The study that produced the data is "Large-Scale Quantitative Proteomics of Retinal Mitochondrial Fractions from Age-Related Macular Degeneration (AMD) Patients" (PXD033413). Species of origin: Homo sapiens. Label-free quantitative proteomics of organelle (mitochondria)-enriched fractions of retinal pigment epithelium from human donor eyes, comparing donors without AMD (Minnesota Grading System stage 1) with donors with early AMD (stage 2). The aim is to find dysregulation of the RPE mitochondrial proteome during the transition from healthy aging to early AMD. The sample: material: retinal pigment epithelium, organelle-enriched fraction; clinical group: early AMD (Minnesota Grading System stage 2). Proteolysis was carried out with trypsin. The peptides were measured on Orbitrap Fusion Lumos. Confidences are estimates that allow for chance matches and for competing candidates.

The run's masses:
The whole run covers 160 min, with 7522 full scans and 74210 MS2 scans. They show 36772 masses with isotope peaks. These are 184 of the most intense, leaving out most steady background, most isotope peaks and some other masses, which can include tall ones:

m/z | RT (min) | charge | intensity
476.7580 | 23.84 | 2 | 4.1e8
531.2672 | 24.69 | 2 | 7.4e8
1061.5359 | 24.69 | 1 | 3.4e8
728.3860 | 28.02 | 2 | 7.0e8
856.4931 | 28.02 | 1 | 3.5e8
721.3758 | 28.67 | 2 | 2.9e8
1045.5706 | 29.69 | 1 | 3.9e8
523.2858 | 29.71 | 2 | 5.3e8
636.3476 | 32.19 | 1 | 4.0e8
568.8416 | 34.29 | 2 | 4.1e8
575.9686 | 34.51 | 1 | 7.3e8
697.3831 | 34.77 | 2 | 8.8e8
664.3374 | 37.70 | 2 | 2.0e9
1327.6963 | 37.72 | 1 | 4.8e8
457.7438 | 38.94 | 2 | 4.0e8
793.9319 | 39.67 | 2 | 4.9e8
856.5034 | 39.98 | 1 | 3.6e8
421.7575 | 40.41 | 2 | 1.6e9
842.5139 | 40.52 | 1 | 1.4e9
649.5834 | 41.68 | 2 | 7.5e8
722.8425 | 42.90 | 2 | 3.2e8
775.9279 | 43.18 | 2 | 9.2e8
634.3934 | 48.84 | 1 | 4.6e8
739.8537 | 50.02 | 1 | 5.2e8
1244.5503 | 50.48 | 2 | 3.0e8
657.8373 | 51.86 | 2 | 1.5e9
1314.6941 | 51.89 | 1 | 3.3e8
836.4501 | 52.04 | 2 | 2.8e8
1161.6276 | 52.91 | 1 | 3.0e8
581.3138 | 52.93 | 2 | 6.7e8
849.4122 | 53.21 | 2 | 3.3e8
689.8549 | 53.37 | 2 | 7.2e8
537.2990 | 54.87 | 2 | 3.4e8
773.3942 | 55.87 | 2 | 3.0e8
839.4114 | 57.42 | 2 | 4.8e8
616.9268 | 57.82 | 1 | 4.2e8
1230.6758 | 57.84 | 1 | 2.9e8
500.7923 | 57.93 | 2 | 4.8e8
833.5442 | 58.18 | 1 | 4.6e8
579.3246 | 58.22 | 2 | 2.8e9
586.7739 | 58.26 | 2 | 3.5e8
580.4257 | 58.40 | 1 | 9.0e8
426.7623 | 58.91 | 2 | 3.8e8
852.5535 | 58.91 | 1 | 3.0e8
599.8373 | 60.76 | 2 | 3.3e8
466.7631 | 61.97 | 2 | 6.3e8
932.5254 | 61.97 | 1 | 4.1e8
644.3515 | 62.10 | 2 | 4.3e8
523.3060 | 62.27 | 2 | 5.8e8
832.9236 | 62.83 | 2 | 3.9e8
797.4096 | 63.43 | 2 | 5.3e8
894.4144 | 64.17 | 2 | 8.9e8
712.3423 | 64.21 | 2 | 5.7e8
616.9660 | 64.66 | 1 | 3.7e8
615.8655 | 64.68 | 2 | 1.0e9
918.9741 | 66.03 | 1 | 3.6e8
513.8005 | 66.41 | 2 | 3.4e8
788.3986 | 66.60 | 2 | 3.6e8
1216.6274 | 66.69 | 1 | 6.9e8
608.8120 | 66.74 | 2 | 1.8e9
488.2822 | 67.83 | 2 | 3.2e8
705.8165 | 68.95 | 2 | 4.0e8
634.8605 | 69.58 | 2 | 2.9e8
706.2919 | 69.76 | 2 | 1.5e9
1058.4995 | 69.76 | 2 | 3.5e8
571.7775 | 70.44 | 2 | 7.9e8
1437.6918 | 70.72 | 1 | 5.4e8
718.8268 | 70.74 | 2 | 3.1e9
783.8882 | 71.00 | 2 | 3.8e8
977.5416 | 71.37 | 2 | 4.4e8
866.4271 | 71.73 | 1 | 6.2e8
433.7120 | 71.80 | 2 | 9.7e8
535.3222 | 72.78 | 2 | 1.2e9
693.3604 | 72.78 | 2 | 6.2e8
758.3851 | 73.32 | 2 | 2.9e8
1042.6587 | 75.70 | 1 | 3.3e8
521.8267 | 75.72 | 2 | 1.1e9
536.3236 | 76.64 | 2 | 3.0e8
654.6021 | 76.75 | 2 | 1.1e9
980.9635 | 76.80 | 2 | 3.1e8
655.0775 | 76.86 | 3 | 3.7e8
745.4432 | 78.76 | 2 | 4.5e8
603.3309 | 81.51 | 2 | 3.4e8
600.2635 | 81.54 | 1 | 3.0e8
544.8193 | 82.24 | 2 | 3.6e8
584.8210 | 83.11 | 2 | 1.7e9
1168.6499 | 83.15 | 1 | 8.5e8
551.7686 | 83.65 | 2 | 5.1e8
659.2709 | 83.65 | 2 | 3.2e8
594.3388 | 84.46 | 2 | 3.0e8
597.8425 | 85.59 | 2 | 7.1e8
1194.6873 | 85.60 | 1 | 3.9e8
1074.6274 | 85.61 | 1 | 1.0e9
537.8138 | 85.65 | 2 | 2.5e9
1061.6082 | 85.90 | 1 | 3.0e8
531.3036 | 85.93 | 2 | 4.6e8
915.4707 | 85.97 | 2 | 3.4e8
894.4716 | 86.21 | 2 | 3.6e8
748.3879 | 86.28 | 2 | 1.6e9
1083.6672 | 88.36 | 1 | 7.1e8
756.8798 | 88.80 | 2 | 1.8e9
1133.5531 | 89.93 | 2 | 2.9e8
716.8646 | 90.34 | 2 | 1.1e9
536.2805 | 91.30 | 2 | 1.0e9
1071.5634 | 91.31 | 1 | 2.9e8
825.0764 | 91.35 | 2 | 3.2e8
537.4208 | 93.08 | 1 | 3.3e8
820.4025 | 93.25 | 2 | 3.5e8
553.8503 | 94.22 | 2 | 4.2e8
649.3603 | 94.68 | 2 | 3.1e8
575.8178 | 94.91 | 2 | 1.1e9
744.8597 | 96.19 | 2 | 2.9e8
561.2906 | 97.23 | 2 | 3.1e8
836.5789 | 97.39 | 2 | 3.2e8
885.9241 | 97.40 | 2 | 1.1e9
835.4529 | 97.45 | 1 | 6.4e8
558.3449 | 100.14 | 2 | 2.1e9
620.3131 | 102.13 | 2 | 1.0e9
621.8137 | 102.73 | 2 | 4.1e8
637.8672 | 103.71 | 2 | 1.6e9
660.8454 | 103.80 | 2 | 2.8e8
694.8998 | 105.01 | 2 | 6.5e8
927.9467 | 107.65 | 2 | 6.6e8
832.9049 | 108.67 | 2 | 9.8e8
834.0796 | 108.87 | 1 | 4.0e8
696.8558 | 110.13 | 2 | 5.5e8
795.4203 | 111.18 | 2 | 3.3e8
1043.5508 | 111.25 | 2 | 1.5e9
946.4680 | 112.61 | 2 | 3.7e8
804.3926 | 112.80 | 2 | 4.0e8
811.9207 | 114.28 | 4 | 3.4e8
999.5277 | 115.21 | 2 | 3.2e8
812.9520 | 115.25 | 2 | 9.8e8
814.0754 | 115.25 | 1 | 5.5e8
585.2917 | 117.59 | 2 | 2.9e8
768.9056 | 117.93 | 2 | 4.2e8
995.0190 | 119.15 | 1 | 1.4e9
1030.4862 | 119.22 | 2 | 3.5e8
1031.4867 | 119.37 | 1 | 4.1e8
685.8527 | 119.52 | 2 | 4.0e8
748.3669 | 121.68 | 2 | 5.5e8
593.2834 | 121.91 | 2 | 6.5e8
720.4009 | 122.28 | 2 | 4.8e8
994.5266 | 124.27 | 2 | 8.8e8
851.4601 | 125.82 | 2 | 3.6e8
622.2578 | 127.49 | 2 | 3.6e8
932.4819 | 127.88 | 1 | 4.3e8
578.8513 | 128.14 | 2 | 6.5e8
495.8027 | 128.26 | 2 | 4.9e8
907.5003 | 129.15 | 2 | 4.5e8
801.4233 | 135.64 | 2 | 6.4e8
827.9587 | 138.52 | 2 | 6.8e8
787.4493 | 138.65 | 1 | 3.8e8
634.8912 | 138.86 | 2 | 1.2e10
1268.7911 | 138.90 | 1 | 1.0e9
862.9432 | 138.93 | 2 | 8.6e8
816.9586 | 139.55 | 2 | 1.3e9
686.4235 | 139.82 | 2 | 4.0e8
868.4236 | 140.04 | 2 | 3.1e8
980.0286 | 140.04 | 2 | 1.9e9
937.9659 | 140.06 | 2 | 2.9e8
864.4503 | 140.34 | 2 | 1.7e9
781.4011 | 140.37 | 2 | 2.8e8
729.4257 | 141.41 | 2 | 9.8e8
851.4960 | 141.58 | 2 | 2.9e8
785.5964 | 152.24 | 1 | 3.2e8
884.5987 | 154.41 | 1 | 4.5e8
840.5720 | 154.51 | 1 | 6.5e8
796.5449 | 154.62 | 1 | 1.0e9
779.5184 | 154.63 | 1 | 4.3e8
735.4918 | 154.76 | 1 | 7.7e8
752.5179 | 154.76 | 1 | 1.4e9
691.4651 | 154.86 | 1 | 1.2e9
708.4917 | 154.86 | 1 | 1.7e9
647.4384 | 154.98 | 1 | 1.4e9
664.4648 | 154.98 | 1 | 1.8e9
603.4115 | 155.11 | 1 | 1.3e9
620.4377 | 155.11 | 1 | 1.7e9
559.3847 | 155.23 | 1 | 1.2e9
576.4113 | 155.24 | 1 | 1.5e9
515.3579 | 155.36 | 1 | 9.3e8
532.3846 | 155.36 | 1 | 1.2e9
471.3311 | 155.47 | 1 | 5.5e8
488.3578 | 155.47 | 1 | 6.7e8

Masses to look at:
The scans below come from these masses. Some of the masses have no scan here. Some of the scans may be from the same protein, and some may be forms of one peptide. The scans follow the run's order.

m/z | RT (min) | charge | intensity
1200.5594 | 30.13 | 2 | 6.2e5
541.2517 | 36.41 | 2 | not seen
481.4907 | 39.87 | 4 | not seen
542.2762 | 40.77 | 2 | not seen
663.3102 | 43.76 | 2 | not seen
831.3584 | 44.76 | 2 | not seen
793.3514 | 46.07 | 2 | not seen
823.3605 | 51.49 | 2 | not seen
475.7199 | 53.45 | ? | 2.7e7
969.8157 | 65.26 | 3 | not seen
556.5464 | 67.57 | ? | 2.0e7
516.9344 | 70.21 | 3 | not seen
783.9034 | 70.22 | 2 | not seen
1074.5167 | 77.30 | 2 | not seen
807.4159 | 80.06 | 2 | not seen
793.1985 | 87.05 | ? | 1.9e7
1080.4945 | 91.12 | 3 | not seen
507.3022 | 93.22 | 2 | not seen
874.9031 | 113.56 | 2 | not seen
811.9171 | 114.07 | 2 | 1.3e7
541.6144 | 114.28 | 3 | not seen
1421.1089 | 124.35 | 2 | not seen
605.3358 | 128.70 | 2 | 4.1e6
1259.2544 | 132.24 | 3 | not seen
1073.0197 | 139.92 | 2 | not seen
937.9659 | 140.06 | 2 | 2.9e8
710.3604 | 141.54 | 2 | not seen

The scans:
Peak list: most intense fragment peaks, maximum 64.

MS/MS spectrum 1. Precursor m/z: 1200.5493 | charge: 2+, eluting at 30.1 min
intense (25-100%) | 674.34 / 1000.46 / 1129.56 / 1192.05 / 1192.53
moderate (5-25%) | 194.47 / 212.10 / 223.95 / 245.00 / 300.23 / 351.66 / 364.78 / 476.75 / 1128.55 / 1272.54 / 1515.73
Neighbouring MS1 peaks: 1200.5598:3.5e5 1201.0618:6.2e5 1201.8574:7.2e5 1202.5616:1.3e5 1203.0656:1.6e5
Likeliest peptide: NPAC[Carbamidomethyl]SGANIC[Carbamidomethyl]QVKPNDQHFSR
Estimated probability: 0.90
Lower-ranked matches: none found
From: Cation-independent mannose-6-phosphate receptor (IGF2R, P11717)
Peak annotations:
212.10	b2
674.34	y5
1000.46	y8
1128.55	y9
1129.56	y9 M+1
1192.05	precursor-NH3++
1272.54	b12
1515.73	y12

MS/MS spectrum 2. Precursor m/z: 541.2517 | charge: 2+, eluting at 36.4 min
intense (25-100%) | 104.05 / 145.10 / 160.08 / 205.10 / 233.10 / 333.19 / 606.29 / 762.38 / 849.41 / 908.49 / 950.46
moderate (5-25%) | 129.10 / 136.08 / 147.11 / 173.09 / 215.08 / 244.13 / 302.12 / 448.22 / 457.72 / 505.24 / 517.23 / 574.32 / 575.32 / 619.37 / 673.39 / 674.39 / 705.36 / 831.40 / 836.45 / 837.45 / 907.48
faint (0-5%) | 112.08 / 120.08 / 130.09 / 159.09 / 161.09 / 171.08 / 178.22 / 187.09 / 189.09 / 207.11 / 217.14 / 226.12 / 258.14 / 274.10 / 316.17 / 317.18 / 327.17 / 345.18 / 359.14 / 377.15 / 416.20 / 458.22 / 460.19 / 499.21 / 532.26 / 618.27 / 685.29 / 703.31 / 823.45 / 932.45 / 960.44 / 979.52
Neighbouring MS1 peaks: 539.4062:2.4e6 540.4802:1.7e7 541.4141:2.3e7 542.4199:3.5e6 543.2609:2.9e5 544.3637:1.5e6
Likeliest peptide: MTSGVTGDWK
Estimated probability: 0.99
Lower-ranked matches: none found
From: NADH-ubiquinone oxidoreductase 75 kDa subunit, mitochondrial (NDUFS1, P28331)
Peak annotations:
104.05	imm M
129.10	y1-H2O
130.09	y1-NH3
147.11	y1
159.09	imm W
161.09	internal-TS-CO
171.08	internal-TS-H2O
189.09	internal-TS
205.10	a2
215.08	b2-H2O
233.10	b2
258.14	internal-GVT
274.10	internal-TGD
302.12	b3-H2O
316.17	y2-NH3
333.19	y2
345.18	internal-TSGV
359.14	b4-H2O
377.15	b4
416.20	y8-H2O++
448.22	y3
460.19	internal-TGDW
505.24	y4
606.29	y5
705.36	y6
762.38	y7
831.40	y8-H2O
849.41	y8
932.45	y9-H2O
950.46	y9
Probably mixed in: TAAYVNAIEK (2+, m/z 540.29): b2 173.09, b3 244.13, y5 574.32, y6 673.39, y7 836.45, y8 907.48

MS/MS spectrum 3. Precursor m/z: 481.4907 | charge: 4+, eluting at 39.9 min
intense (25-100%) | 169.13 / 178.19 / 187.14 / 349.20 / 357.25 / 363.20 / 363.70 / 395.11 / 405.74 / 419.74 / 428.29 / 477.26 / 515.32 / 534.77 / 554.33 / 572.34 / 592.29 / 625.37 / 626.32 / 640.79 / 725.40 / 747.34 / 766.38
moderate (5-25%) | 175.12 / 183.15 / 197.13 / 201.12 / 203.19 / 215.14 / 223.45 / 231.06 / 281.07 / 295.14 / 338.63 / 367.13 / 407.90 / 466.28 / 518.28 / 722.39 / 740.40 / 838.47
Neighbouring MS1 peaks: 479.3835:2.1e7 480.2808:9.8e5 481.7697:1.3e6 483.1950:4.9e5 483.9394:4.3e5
Likeliest peptide: unidentified

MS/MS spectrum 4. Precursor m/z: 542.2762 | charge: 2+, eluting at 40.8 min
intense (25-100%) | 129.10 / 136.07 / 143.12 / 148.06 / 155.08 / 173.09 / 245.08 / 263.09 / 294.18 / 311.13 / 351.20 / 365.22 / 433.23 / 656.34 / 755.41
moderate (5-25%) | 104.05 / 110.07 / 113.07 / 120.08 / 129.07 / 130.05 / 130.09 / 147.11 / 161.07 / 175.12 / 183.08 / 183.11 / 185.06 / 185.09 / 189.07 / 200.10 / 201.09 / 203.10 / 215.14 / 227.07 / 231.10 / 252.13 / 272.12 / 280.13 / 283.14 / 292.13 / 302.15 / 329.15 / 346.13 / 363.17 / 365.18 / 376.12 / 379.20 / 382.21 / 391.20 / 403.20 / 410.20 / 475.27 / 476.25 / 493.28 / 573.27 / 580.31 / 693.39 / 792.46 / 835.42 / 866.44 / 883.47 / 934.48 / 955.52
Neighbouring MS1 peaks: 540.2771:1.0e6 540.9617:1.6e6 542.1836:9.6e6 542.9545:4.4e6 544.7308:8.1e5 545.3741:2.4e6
Likeliest peptide: EAQVYQAFK
Estimated probability: 0.99
Lower-ranked matches: none found
From: Succinate--CoA ligase [GDP-forming] subunit beta, mitochondrial (SUCLG2, Q96I99)
Peak annotations:
120.08	imm F
129.10	y1-H2O
130.09	y1-NH3
136.07	imm Y
147.11	y1
173.09	a2
183.08	b2-H2O
200.10	internal-AQ
201.09	b2
292.13	internal-YQ
294.18	y2
311.13	b3-H2O
329.15	b3
363.17	internal-YQA
365.22	y3
391.20	internal-QVY
410.20	b4-H2O
475.27	y4-H2O
476.25	y4-NH3
493.28	y4
573.27	b5-H2O
656.34	y5
755.41	y6
866.44	y7-NH3
883.47	y7

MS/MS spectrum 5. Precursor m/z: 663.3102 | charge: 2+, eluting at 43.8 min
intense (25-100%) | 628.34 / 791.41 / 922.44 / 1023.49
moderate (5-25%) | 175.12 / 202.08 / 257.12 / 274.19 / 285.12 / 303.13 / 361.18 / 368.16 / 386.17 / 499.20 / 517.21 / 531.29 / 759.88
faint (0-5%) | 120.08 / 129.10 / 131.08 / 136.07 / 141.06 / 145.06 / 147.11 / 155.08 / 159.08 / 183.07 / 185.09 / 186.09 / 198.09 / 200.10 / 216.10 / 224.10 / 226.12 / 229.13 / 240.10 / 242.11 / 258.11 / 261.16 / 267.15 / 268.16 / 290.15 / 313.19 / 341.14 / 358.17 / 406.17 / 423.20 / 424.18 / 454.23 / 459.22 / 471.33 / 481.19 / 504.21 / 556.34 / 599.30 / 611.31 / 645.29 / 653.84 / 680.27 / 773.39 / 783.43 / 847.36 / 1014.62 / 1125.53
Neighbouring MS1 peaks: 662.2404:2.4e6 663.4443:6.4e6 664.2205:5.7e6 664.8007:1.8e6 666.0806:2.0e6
Likeliest peptide: FISSLNEMDNR
Estimated probability: 0.75
Lower-ranked matches: none found
From: Putative nucleotidyltransferase MAB21L1 (MAB21L1, Q13394), if the peptide is right
Peak annotations:
120.08	imm F
175.12	y1
261.16	b2
773.39	b7-H2O
791.41	b7
922.44	b8

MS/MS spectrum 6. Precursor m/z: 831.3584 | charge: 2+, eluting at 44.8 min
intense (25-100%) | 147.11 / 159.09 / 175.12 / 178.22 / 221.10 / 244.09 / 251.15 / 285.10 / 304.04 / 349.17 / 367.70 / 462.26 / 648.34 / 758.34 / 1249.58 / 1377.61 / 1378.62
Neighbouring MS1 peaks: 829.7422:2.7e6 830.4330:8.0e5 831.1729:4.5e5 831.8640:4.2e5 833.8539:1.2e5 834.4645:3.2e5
Likeliest peptide: M[Oxidation]HEDINEEWISDK
Estimated probability: 0.90
Lower-ranked matches: none found
From: NADH-ubiquinone oxidoreductase 75 kDa subunit, mitochondrial (NDUFS1, P28331)
Peak annotations:
147.11	y1
159.09	imm W
221.10	b2-CH4SO
285.10	b2
349.17	y3
462.26	y4
648.34	y5
1377.61	y11
1378.62	y11 M+1

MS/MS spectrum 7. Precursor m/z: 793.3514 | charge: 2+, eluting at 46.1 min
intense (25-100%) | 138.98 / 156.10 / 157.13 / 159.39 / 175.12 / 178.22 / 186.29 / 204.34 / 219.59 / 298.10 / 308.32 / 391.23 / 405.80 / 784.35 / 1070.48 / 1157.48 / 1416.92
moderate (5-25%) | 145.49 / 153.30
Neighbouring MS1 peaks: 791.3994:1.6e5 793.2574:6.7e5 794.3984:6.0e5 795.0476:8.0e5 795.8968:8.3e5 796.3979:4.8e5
Likeliest peptide: unassigned

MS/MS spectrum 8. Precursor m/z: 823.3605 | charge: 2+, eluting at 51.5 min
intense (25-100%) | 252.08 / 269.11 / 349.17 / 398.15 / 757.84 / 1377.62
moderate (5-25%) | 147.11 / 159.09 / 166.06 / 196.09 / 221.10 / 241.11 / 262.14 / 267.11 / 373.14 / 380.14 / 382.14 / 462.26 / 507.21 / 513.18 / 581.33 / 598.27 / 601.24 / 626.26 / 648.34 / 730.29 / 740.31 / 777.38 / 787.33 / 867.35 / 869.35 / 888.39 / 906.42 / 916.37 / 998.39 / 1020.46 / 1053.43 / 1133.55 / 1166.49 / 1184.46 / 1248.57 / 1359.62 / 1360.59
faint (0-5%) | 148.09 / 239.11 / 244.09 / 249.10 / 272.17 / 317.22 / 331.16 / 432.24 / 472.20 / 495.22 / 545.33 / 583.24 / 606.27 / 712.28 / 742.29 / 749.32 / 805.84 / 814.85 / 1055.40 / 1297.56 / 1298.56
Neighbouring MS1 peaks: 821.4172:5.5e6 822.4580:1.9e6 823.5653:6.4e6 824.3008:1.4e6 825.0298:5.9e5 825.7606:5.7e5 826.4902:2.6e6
Against scan 6, this peptide measures about 16.00 Da lighter. Shared peaks include scan 6's y1, y3, y4, y5 and y11. Moved by the same mass: scan 6's b2 to 269.11.
Likeliest peptide: MHEDINEEWISDK
Estimated probability: 0.99
Lower-ranked matches: none found
From: NADH-ubiquinone oxidoreductase 75 kDa subunit, mitochondrial (NDUFS1, P28331)
Peak annotations:
147.11	y1
159.09	imm W
239.11	internal-HE-CO
241.11	a2
244.09	internal-NE
249.10	internal-HE-H2O
262.14	y2
267.11	internal-HE
269.11	b2
331.16	y3-H2O
349.17	y3
373.14	internal-NEE
380.14	b3-H2O
382.14	internal-HED
398.15	b3
462.26	y4
472.20	internal-EDIN
495.22	internal-HEDI
513.18	b4
598.27	a5
626.26	b5
648.34	y5
749.32	y12-NH3++
757.84	y12++
777.38	y6
814.85	precursor-NH3++
869.35	b7
906.42	y7
998.39	b8
1020.46	y8
1133.55	y9
1184.46	b9
1248.57	y10
1297.56	b10
1298.56	b10 M+1
1359.62	y11-H2O
1360.59	y11-NH3
1377.62	y11

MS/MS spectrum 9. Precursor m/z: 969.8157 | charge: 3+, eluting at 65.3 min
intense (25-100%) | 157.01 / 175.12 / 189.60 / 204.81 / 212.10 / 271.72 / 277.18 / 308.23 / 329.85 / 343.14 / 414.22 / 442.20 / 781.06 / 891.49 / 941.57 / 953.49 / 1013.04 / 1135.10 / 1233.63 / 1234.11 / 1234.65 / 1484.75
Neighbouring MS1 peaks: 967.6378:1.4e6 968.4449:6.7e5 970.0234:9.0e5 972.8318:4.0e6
Likeliest peptide: none found

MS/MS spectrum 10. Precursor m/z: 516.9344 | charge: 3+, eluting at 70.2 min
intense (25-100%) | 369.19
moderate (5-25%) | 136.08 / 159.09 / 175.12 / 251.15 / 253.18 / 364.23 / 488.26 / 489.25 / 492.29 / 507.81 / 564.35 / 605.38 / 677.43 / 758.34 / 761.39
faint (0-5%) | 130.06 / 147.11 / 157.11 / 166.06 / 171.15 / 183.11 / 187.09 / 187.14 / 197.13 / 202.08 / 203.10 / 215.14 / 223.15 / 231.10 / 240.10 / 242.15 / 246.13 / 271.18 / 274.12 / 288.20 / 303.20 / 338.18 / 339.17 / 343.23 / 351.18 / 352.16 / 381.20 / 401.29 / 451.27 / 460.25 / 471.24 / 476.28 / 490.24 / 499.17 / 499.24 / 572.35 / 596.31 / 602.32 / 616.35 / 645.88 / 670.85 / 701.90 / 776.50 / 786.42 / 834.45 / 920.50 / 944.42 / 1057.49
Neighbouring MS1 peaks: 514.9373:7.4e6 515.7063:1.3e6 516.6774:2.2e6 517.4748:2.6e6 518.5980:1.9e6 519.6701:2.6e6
Likeliest peptide: IHLQLWD[Dehydrated]TAGQER
Estimated probability: 0.50
Lower-ranked matches: IHLQLWDT[Dehydrated]AGQER - 0.35
The doubt is over which residue is modified.
From: Ras-related protein Rab-27A (RAB27A, P51159)
Peak annotations (first sequence):
157.11	y1-H2O
159.09	imm W
175.12	y1
223.15	a2
251.15	b2
364.23	b3
489.25	y4
492.29	b4
605.38	b5
758.34	y7
944.42	y8

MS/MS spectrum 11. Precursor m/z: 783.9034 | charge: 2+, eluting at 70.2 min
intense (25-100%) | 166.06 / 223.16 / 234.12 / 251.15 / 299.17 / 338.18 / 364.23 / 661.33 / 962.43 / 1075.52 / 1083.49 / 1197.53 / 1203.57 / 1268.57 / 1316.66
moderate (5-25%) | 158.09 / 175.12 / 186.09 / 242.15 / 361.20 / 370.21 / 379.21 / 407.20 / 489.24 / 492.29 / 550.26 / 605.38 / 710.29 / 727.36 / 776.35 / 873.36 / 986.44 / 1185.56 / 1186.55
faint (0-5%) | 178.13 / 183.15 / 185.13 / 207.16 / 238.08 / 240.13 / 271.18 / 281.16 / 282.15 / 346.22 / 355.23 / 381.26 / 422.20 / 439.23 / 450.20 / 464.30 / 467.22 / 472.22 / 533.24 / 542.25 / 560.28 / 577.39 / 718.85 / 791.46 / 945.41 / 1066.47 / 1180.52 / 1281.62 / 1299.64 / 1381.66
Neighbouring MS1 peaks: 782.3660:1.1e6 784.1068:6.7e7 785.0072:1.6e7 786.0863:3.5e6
Likeliest peptide: IHLQLWDTAGQER
Estimated probability: 0.99
Lower-ranked matches: none found
From: Ras-related protein Rab-27A (RAB27A, P51159)
Peak annotations:
158.09	y1-NH3
175.12	y1
223.16	a2
242.15	internal-LQ
251.15	b2
346.22	b3-H2O
355.23	internal-LQL
364.23	b3
379.21	internal-HLQ
464.30	a4
472.22	y4-NH3
489.24	y4
492.29	b4
560.28	y5
577.39	a5
605.38	b5
661.33	y6
718.85	y12-NH3++
727.36	y12++
776.35	y7
791.46	b6
945.41	y8-NH3
962.43	y8
1075.52	y9
1185.56	y10-H2O
1186.55	y10-NH3
1203.57	y10
1299.64	y11-NH3
1316.66	y11
Probably mixed in: NALANPLYC[Carbamidomethyl]PDYR (2+, m/z 783.87): b2 186.09, b3 299.17, y2 338.18, b4 370.21, y4 550.26, y5 710.29, y6 873.36, y7 986.44, y8 1083.49, y9 1197.53, y10 1268.57, y11 1381.66

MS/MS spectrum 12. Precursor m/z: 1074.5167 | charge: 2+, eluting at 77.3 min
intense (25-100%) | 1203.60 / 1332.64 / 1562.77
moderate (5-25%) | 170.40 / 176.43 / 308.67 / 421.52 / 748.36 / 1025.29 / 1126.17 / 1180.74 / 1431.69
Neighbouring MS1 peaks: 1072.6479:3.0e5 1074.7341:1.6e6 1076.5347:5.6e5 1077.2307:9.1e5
Likeliest peptide: VDGQSVMVEPGTTVLQAC[Carbamidomethyl]EK
Estimated probability: 0.90
Lower-ranked matches: none found
From: NADH-ubiquinone oxidoreductase 75 kDa subunit, mitochondrial (NDUFS1, P28331)
Peak annotations:
748.36	y6
1203.60	y11
1332.64	y12
1431.69	y13
1562.77	y14

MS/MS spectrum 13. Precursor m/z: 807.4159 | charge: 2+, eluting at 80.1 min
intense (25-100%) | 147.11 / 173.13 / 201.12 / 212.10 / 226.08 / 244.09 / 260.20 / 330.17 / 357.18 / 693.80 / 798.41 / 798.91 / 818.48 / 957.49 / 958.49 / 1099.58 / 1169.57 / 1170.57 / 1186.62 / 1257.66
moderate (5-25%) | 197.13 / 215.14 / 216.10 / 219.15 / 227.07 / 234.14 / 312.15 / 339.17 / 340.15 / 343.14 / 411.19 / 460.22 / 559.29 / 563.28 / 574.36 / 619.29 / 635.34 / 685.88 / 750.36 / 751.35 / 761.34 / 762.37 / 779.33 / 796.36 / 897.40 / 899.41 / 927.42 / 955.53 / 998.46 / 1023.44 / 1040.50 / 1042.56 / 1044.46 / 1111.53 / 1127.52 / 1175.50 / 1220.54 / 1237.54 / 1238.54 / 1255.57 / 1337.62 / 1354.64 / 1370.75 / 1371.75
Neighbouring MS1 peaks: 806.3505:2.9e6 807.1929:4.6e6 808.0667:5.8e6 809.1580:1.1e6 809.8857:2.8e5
Likeliest peptide: QDIASGSHPFSQVLK
Estimated probability: 0.99
Lower-ranked matches: none found
From: NADH-ubiquinone oxidoreductase 75 kDa subunit, mitochondrial (NDUFS1, P28331)
Peak annotations:
147.11	y1
216.10	a2
226.08	b2-H2O
227.07	b2-NH3
244.09	b2
260.20	y2
339.17	b3-H2O
340.15	b3-NH3
357.18	b3
411.19	b4-NH3
460.22	internal-PFSQ
559.29	internal-PFSQV
574.36	y5
619.29	b12-H2O++
685.88	y13++
779.33	b8-NH3
796.36	b8
798.41	precursor-H2O++
798.91	precursor-NH3++
818.48	y7
955.53	y8
1042.56	y9
1099.58	y10
1127.52	b11
1186.62	y11
1237.54	b12-H2O
1238.54	b12-NH3
1255.57	b12
1257.66	y12
1337.62	b13-NH3
1354.64	b13
1370.75	y13
1371.75	y13 M+1

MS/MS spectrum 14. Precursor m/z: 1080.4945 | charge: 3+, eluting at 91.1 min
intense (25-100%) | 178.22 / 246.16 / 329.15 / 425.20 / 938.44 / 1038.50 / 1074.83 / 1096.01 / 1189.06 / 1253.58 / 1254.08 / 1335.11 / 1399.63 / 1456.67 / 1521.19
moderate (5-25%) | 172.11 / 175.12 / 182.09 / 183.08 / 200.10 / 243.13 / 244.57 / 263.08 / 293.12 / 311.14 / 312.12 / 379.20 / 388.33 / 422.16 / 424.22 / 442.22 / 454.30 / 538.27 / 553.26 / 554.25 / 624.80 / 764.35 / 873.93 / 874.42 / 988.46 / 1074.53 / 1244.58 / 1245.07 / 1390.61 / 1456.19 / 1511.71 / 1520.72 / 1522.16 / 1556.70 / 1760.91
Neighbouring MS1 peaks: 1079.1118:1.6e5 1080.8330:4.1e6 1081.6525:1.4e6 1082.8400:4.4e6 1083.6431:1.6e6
Likeliest peptide: QAELEYEWDTVELQQEEQARPEYEAR
Estimated probability: 0.99
Lower-ranked matches: none found
From: Anoctamin-6 (ANO6, Q4KMQ2)
Peak annotations:
172.11	a2
175.12	y1
182.09	b2-H2O
183.08	b2-NH3
200.10	b2
243.13	internal-EL
246.16	y2
293.12	internal-EY
311.14	b3-H2O
312.12	b3-NH3
329.15	b3
424.22	b4-H2O
425.20	b4-NH3
442.22	b4
538.27	y4
553.26	b5-H2O
554.25	b5-NH3
624.80	y10++
764.35	y6
873.93	y14++
874.42	y14++ M+1
938.44	y15++
1038.50	y17++
1074.83	precursor-NH3+++
1096.01	y18++
1189.06	y19++
1244.58	y20-H2O++
1245.07	y20-NH3++
1253.58	y20++
1254.08	y20++ M+1
1335.11	y21++
1390.61	y22-H2O++
1399.63	y22++
1456.19	y23++

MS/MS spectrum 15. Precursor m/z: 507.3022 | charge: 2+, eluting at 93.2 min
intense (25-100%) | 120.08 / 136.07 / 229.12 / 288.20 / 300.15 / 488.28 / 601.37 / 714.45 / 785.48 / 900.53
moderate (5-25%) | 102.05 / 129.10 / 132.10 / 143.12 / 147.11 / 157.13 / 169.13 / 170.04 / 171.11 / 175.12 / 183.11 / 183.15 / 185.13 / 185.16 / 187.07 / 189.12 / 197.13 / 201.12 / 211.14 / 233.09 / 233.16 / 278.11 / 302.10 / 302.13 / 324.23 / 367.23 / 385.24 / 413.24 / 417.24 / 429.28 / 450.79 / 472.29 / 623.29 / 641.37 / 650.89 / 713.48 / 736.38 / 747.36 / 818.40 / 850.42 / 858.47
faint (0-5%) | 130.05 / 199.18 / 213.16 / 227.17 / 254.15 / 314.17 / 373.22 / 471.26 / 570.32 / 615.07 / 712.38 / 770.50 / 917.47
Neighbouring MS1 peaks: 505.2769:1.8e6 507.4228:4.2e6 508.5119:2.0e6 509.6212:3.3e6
Likeliest peptide: LDALLAELR
Estimated probability: 0.99
Lower-ranked matches: none found
From: Beta-1,3-galactosyltransferase 6 (B3GALT6, Q96L58)
Peak annotations:
102.05	imm E
157.13	internal-AL-CO
175.12	y1
185.13	internal-AL
187.07	internal-DA
199.18	internal-LL-CO
201.12	a2
227.17	internal-LL
229.12	b2
288.20	y2
300.15	b3
314.17	internal-LAE
385.24	a4
413.24	b4
417.24	y3
471.26	y4-NH3
488.28	y4
601.37	y5
714.45	y6
785.48	y7

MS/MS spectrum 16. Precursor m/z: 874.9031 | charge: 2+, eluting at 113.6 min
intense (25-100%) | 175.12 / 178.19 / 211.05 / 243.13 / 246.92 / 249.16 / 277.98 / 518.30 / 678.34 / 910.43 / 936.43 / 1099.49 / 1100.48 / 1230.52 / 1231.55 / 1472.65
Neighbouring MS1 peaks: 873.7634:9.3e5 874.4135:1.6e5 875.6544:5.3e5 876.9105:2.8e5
Likeliest peptide: YILEMYC[Carbamidomethyl]EEPFVR
Estimated probability: 0.99
Lower-ranked matches: none found
From: Pseudouridylate synthase 1 homolog (PUS1, Q9Y606)
Peak annotations:
175.12	y1
243.13	internal-LE
249.16	a2
518.30	y4
936.43	y7
1099.49	y8
1230.52	y9
1472.65	y11

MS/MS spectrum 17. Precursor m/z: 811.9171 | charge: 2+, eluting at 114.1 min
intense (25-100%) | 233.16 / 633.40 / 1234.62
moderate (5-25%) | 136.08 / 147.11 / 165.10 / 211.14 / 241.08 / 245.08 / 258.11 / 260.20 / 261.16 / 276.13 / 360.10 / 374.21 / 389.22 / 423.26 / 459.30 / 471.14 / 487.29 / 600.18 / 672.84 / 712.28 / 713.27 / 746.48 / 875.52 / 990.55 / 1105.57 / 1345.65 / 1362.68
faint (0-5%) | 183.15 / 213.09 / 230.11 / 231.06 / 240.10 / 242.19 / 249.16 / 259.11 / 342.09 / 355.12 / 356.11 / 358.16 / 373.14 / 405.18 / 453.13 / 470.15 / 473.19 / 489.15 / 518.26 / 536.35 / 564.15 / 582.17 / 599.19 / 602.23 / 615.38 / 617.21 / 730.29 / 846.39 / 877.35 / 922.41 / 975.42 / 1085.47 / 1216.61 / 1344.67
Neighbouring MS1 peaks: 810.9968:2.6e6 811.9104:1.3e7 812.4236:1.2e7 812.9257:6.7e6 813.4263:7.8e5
Likeliest peptide: LFQEDDEIPLYLK
Estimated probability: 0.99
Lower-ranked matches: none found
From: Cytochrome c oxidase subunit 7A2, mitochondrial (COX7A2, P14406)
Peak annotations:
136.08	imm Y
147.11	y1
183.15	internal-IP-CO
211.14	internal-IP
230.11	internal-QE-CO
231.06	internal-DD
233.16	a2
240.10	internal-QE-H2O
242.19	y2-H2O
245.08	internal-ED
258.11	internal-QE
260.20	y2
261.16	b2
276.13	internal-FQ
342.09	internal-EDD-H2O
355.12	internal-QED-H2O
358.16	internal-DEI
360.10	internal-EDD
373.14	internal-QED
374.21	internal-PLY
389.22	b3
405.18	internal-FQE
423.26	y3
473.19	internal-DDEI
487.29	internal-IPLY
489.15	internal-EDDE
518.26	b4
536.35	y4
633.40	y5
672.84	y11-H2O++
746.48	y6
875.52	y7
877.35	b7
990.55	y8
1105.57	y9
1216.61	y10-H2O
1234.62	y10
1344.67	y11-H2O
1362.68	y11

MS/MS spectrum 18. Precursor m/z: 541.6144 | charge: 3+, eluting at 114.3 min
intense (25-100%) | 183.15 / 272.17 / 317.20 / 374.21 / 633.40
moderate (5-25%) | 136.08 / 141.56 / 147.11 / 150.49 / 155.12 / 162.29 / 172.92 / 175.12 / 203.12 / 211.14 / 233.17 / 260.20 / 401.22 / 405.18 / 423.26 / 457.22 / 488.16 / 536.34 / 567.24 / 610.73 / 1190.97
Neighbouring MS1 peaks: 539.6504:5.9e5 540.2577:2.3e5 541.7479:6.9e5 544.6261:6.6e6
The same neutral mass as scan 17, at another charge and at about the same time. The peaks in common include that scan's y1, y2, y3, y4 and y5.
Likeliest peptide: LFQEDDEIPLYLK
Estimated probability: 0.90
Lower-ranked matches: none found
From: Cytochrome c oxidase subunit 7A2, mitochondrial (COX7A2, P14406)
Peak annotations:
136.08	imm Y
147.11	y1
183.15	internal-IP-CO
211.14	internal-IP
233.17	a2
260.20	y2
317.20	y5++
374.21	internal-PLY
405.18	internal-FQE
423.26	y3
488.16	internal-QEDD
536.34	y4
633.40	y5

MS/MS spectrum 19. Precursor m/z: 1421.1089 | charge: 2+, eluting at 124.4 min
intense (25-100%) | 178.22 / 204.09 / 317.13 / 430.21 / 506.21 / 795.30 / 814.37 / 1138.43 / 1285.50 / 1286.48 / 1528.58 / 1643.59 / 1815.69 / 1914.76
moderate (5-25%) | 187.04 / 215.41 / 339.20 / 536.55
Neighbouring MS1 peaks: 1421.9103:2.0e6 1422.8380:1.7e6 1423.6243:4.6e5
Likeliest peptide: no confident match

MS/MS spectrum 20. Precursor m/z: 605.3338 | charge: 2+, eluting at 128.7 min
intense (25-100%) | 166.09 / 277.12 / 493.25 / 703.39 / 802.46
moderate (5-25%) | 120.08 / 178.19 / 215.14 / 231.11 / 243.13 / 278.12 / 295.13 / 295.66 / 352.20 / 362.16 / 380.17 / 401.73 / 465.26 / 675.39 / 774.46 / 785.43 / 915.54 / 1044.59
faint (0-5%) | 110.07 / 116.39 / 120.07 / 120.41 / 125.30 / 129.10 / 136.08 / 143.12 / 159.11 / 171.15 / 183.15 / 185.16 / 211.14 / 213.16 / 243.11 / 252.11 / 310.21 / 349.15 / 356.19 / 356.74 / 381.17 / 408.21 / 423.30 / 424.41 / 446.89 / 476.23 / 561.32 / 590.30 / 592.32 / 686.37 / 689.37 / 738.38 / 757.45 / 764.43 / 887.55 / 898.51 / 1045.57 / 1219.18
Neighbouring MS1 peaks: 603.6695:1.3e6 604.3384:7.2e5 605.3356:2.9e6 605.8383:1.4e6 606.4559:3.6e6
Likeliest peptide: HNQLPLVIEF
Estimated probability: 0.99
Lower-ranked matches: none found
From: Protein disulfide-isomerase (P4HB, P07237)
Peak annotations:
110.07	imm H
120.08	imm F
166.09	y1
183.15	internal-LP-CO
185.16	internal-LV-CO
211.14	internal-LP
213.16	internal-LV
215.14	internal-IE-CO
243.11	internal-NQ
243.13	internal-IE
252.11	b2
277.12	y2-H2O
295.13	y2
295.66	b5++
310.21	internal-PLV
352.20	b6++
356.19	internal-NQL
362.16	b3-H2O
380.17	b3
401.73	b7++
408.21	y3
423.30	internal-LPLV
465.26	a4
493.25	b4
590.30	b5
675.39	a6
686.37	b6-NH3
703.39	b6
774.46	a7
785.43	b7-NH3
802.46	b7
898.51	b8-NH3
915.54	b8
1044.59	b9

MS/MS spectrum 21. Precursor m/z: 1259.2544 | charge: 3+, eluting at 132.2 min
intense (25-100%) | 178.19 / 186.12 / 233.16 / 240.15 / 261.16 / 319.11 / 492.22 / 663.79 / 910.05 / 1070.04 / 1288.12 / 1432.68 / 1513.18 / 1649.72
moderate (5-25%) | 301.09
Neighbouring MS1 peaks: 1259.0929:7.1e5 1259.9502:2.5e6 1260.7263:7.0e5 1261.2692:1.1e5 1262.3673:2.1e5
Likeliest peptide: IFMFNVC[Carbamidomethyl]GTMPVC[Carbamidomethyl]GTILGKPASGC[Carbamidomethyl]EAETQTEELK
Estimated probability: 0.60
Lower-ranked matches: none found
From: Cation-independent mannose-6-phosphate receptor (IGF2R, P11717), if the peptide is right
Peak annotations:
186.12	internal-GK
233.16	a2
261.16	b2
319.11	internal-C[Carbamidomethyl]GT
1288.12	y24++
1432.68	y27++
1649.72	y15

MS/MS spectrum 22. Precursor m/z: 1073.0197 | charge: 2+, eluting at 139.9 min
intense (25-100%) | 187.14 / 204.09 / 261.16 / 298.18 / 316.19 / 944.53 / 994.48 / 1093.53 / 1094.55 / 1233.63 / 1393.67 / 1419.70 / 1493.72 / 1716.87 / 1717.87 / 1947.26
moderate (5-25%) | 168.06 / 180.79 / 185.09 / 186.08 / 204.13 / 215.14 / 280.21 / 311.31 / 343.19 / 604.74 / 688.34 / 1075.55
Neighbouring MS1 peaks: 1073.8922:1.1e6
Likeliest peptide: IFMFNVC[Carbamidomethyl]GTMPVC[Carbamidomethyl]GTILGK
Estimated probability: 0.90
Lower-ranked matches: none found
From: Cation-independent mannose-6-phosphate receptor (IGF2R, P11717)
Peak annotations:
204.13	y2
261.16	b2
688.34	y13-H2O++
944.53	y9
1075.55	y10
1233.63	y12
1393.67	y13

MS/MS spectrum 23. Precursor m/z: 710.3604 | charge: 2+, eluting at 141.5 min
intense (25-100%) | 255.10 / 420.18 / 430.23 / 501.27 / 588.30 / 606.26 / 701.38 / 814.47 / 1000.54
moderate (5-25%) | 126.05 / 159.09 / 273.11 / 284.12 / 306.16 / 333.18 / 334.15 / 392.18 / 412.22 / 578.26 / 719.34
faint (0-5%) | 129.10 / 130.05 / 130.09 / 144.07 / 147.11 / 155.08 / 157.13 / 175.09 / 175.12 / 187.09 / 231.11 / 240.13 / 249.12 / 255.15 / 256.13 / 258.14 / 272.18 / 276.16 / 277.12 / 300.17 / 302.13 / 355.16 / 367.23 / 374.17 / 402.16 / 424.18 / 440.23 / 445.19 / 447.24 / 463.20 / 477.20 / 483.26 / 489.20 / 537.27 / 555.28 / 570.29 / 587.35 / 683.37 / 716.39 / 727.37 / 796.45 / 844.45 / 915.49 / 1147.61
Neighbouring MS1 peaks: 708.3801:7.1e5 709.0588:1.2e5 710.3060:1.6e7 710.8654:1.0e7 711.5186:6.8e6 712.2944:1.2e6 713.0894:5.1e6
Likeliest peptide: [Acetyl]-TEFWLISAPGEK
Estimated probability: 0.99
Lower-ranked matches: none found
From: V-type proton ATPase subunit C 1 (ATP6V1C1, P21283)
Peak annotations:
129.10	y1-H2O
130.09	y1-NH3
144.07	b1
147.11	y1
155.08	internal-PG
159.09	imm W
249.12	internal-EF-CO
255.10	b2-H2O
256.13	internal-SAP
258.14	y2-H2O
272.18	internal-WL-CO
273.11	b2
276.16	y2
277.12	internal-EF
284.12	internal-PGE
300.17	internal-WL
306.16	internal-FW-CO
333.18	y3
334.15	internal-FW
355.16	internal-APGE
392.18	a3
402.16	b3-H2O
412.22	y4-H2O
420.18	b3
430.23	y4
445.19	internal-EFW-H2O
447.24	internal-FWL
463.20	internal-EFW
483.26	y5-H2O
501.27	y5
570.29	y6-H2O
578.26	a4
588.30	y6
606.26	b4
683.37	y7-H2O
701.38	y7
719.34	b5
796.45	y8-H2O
814.47	y8
1000.54	y9
1147.61	y10

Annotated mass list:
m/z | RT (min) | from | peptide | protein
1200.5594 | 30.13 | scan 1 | NPAC[Carbamidomethyl]SGANIC[Carbamidomethyl]QVKPNDQHFSR | IGF2R
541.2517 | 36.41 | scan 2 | MTSGVTGDWK | NDUFS1
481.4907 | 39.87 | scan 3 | no label | -
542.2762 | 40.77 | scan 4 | EAQVYQAFK | SUCLG2
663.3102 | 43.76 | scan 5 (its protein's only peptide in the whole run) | FISSLNEMDNR (uncertain) | MAB21L1, if the peptide is right (rests on one peptide)
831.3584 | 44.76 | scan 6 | M[Oxidation]HEDINEEWISDK | NDUFS1
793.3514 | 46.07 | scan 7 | no label | -
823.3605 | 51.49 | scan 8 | MHEDINEEWISDK | NDUFS1
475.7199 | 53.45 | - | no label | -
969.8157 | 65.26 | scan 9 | no label | -
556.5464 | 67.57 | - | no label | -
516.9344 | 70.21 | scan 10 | IHLQLWD[Dehydrated]TAGQER (site uncertain) | RAB27A
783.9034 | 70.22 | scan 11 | IHLQLWDTAGQER | RAB27A
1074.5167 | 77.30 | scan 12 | VDGQSVMVEPGTTVLQAC[Carbamidomethyl]EK | NDUFS1
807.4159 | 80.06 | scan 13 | QDIASGSHPFSQVLK | NDUFS1
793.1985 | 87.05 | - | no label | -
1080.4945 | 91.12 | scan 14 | QAELEYEWDTVELQQEEQARPEYEAR | ANO6
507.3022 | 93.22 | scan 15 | LDALLAELR | B3GALT6
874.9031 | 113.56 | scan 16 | YILEMYC[Carbamidomethyl]EEPFVR | PUS1
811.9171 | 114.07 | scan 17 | LFQEDDEIPLYLK | COX7A2
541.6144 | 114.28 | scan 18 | LFQEDDEIPLYLK | COX7A2
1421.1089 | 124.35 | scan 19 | no label | -
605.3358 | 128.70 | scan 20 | HNQLPLVIEF | P4HB
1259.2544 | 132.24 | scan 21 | IFMFNVC[Carbamidomethyl]GTMPVC[Carbamidomethyl]GTILGKPASGC[Carbamidomethyl]EAETQTEELK (uncertain) | IGF2R, if the peptide is right
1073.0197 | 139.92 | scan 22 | IFMFNVC[Carbamidomethyl]GTMPVC[Carbamidomethyl]GTILGK | IGF2R
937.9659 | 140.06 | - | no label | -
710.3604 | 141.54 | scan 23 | [Acetyl]-TEFWLISAPGEK | ATP6V1C1

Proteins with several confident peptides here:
- Scans 1 and 22: 2 peptides of Cation-independent mannose-6-phosphate receptor (IGF2R, P11717). These scans cover residues 964-982 and 2185-2205 of its 2491 residues. Scan 21 may belong here too.
- Scans 2, 6, 8, 12 and 13: 4 peptides of NADH-ubiquinone oxidoreductase 75 kDa subunit, mitochondrial (NDUFS1, P28331). These scans cover residues 36-55, 277-289, 453-467 and 502-511 of its 727 residues.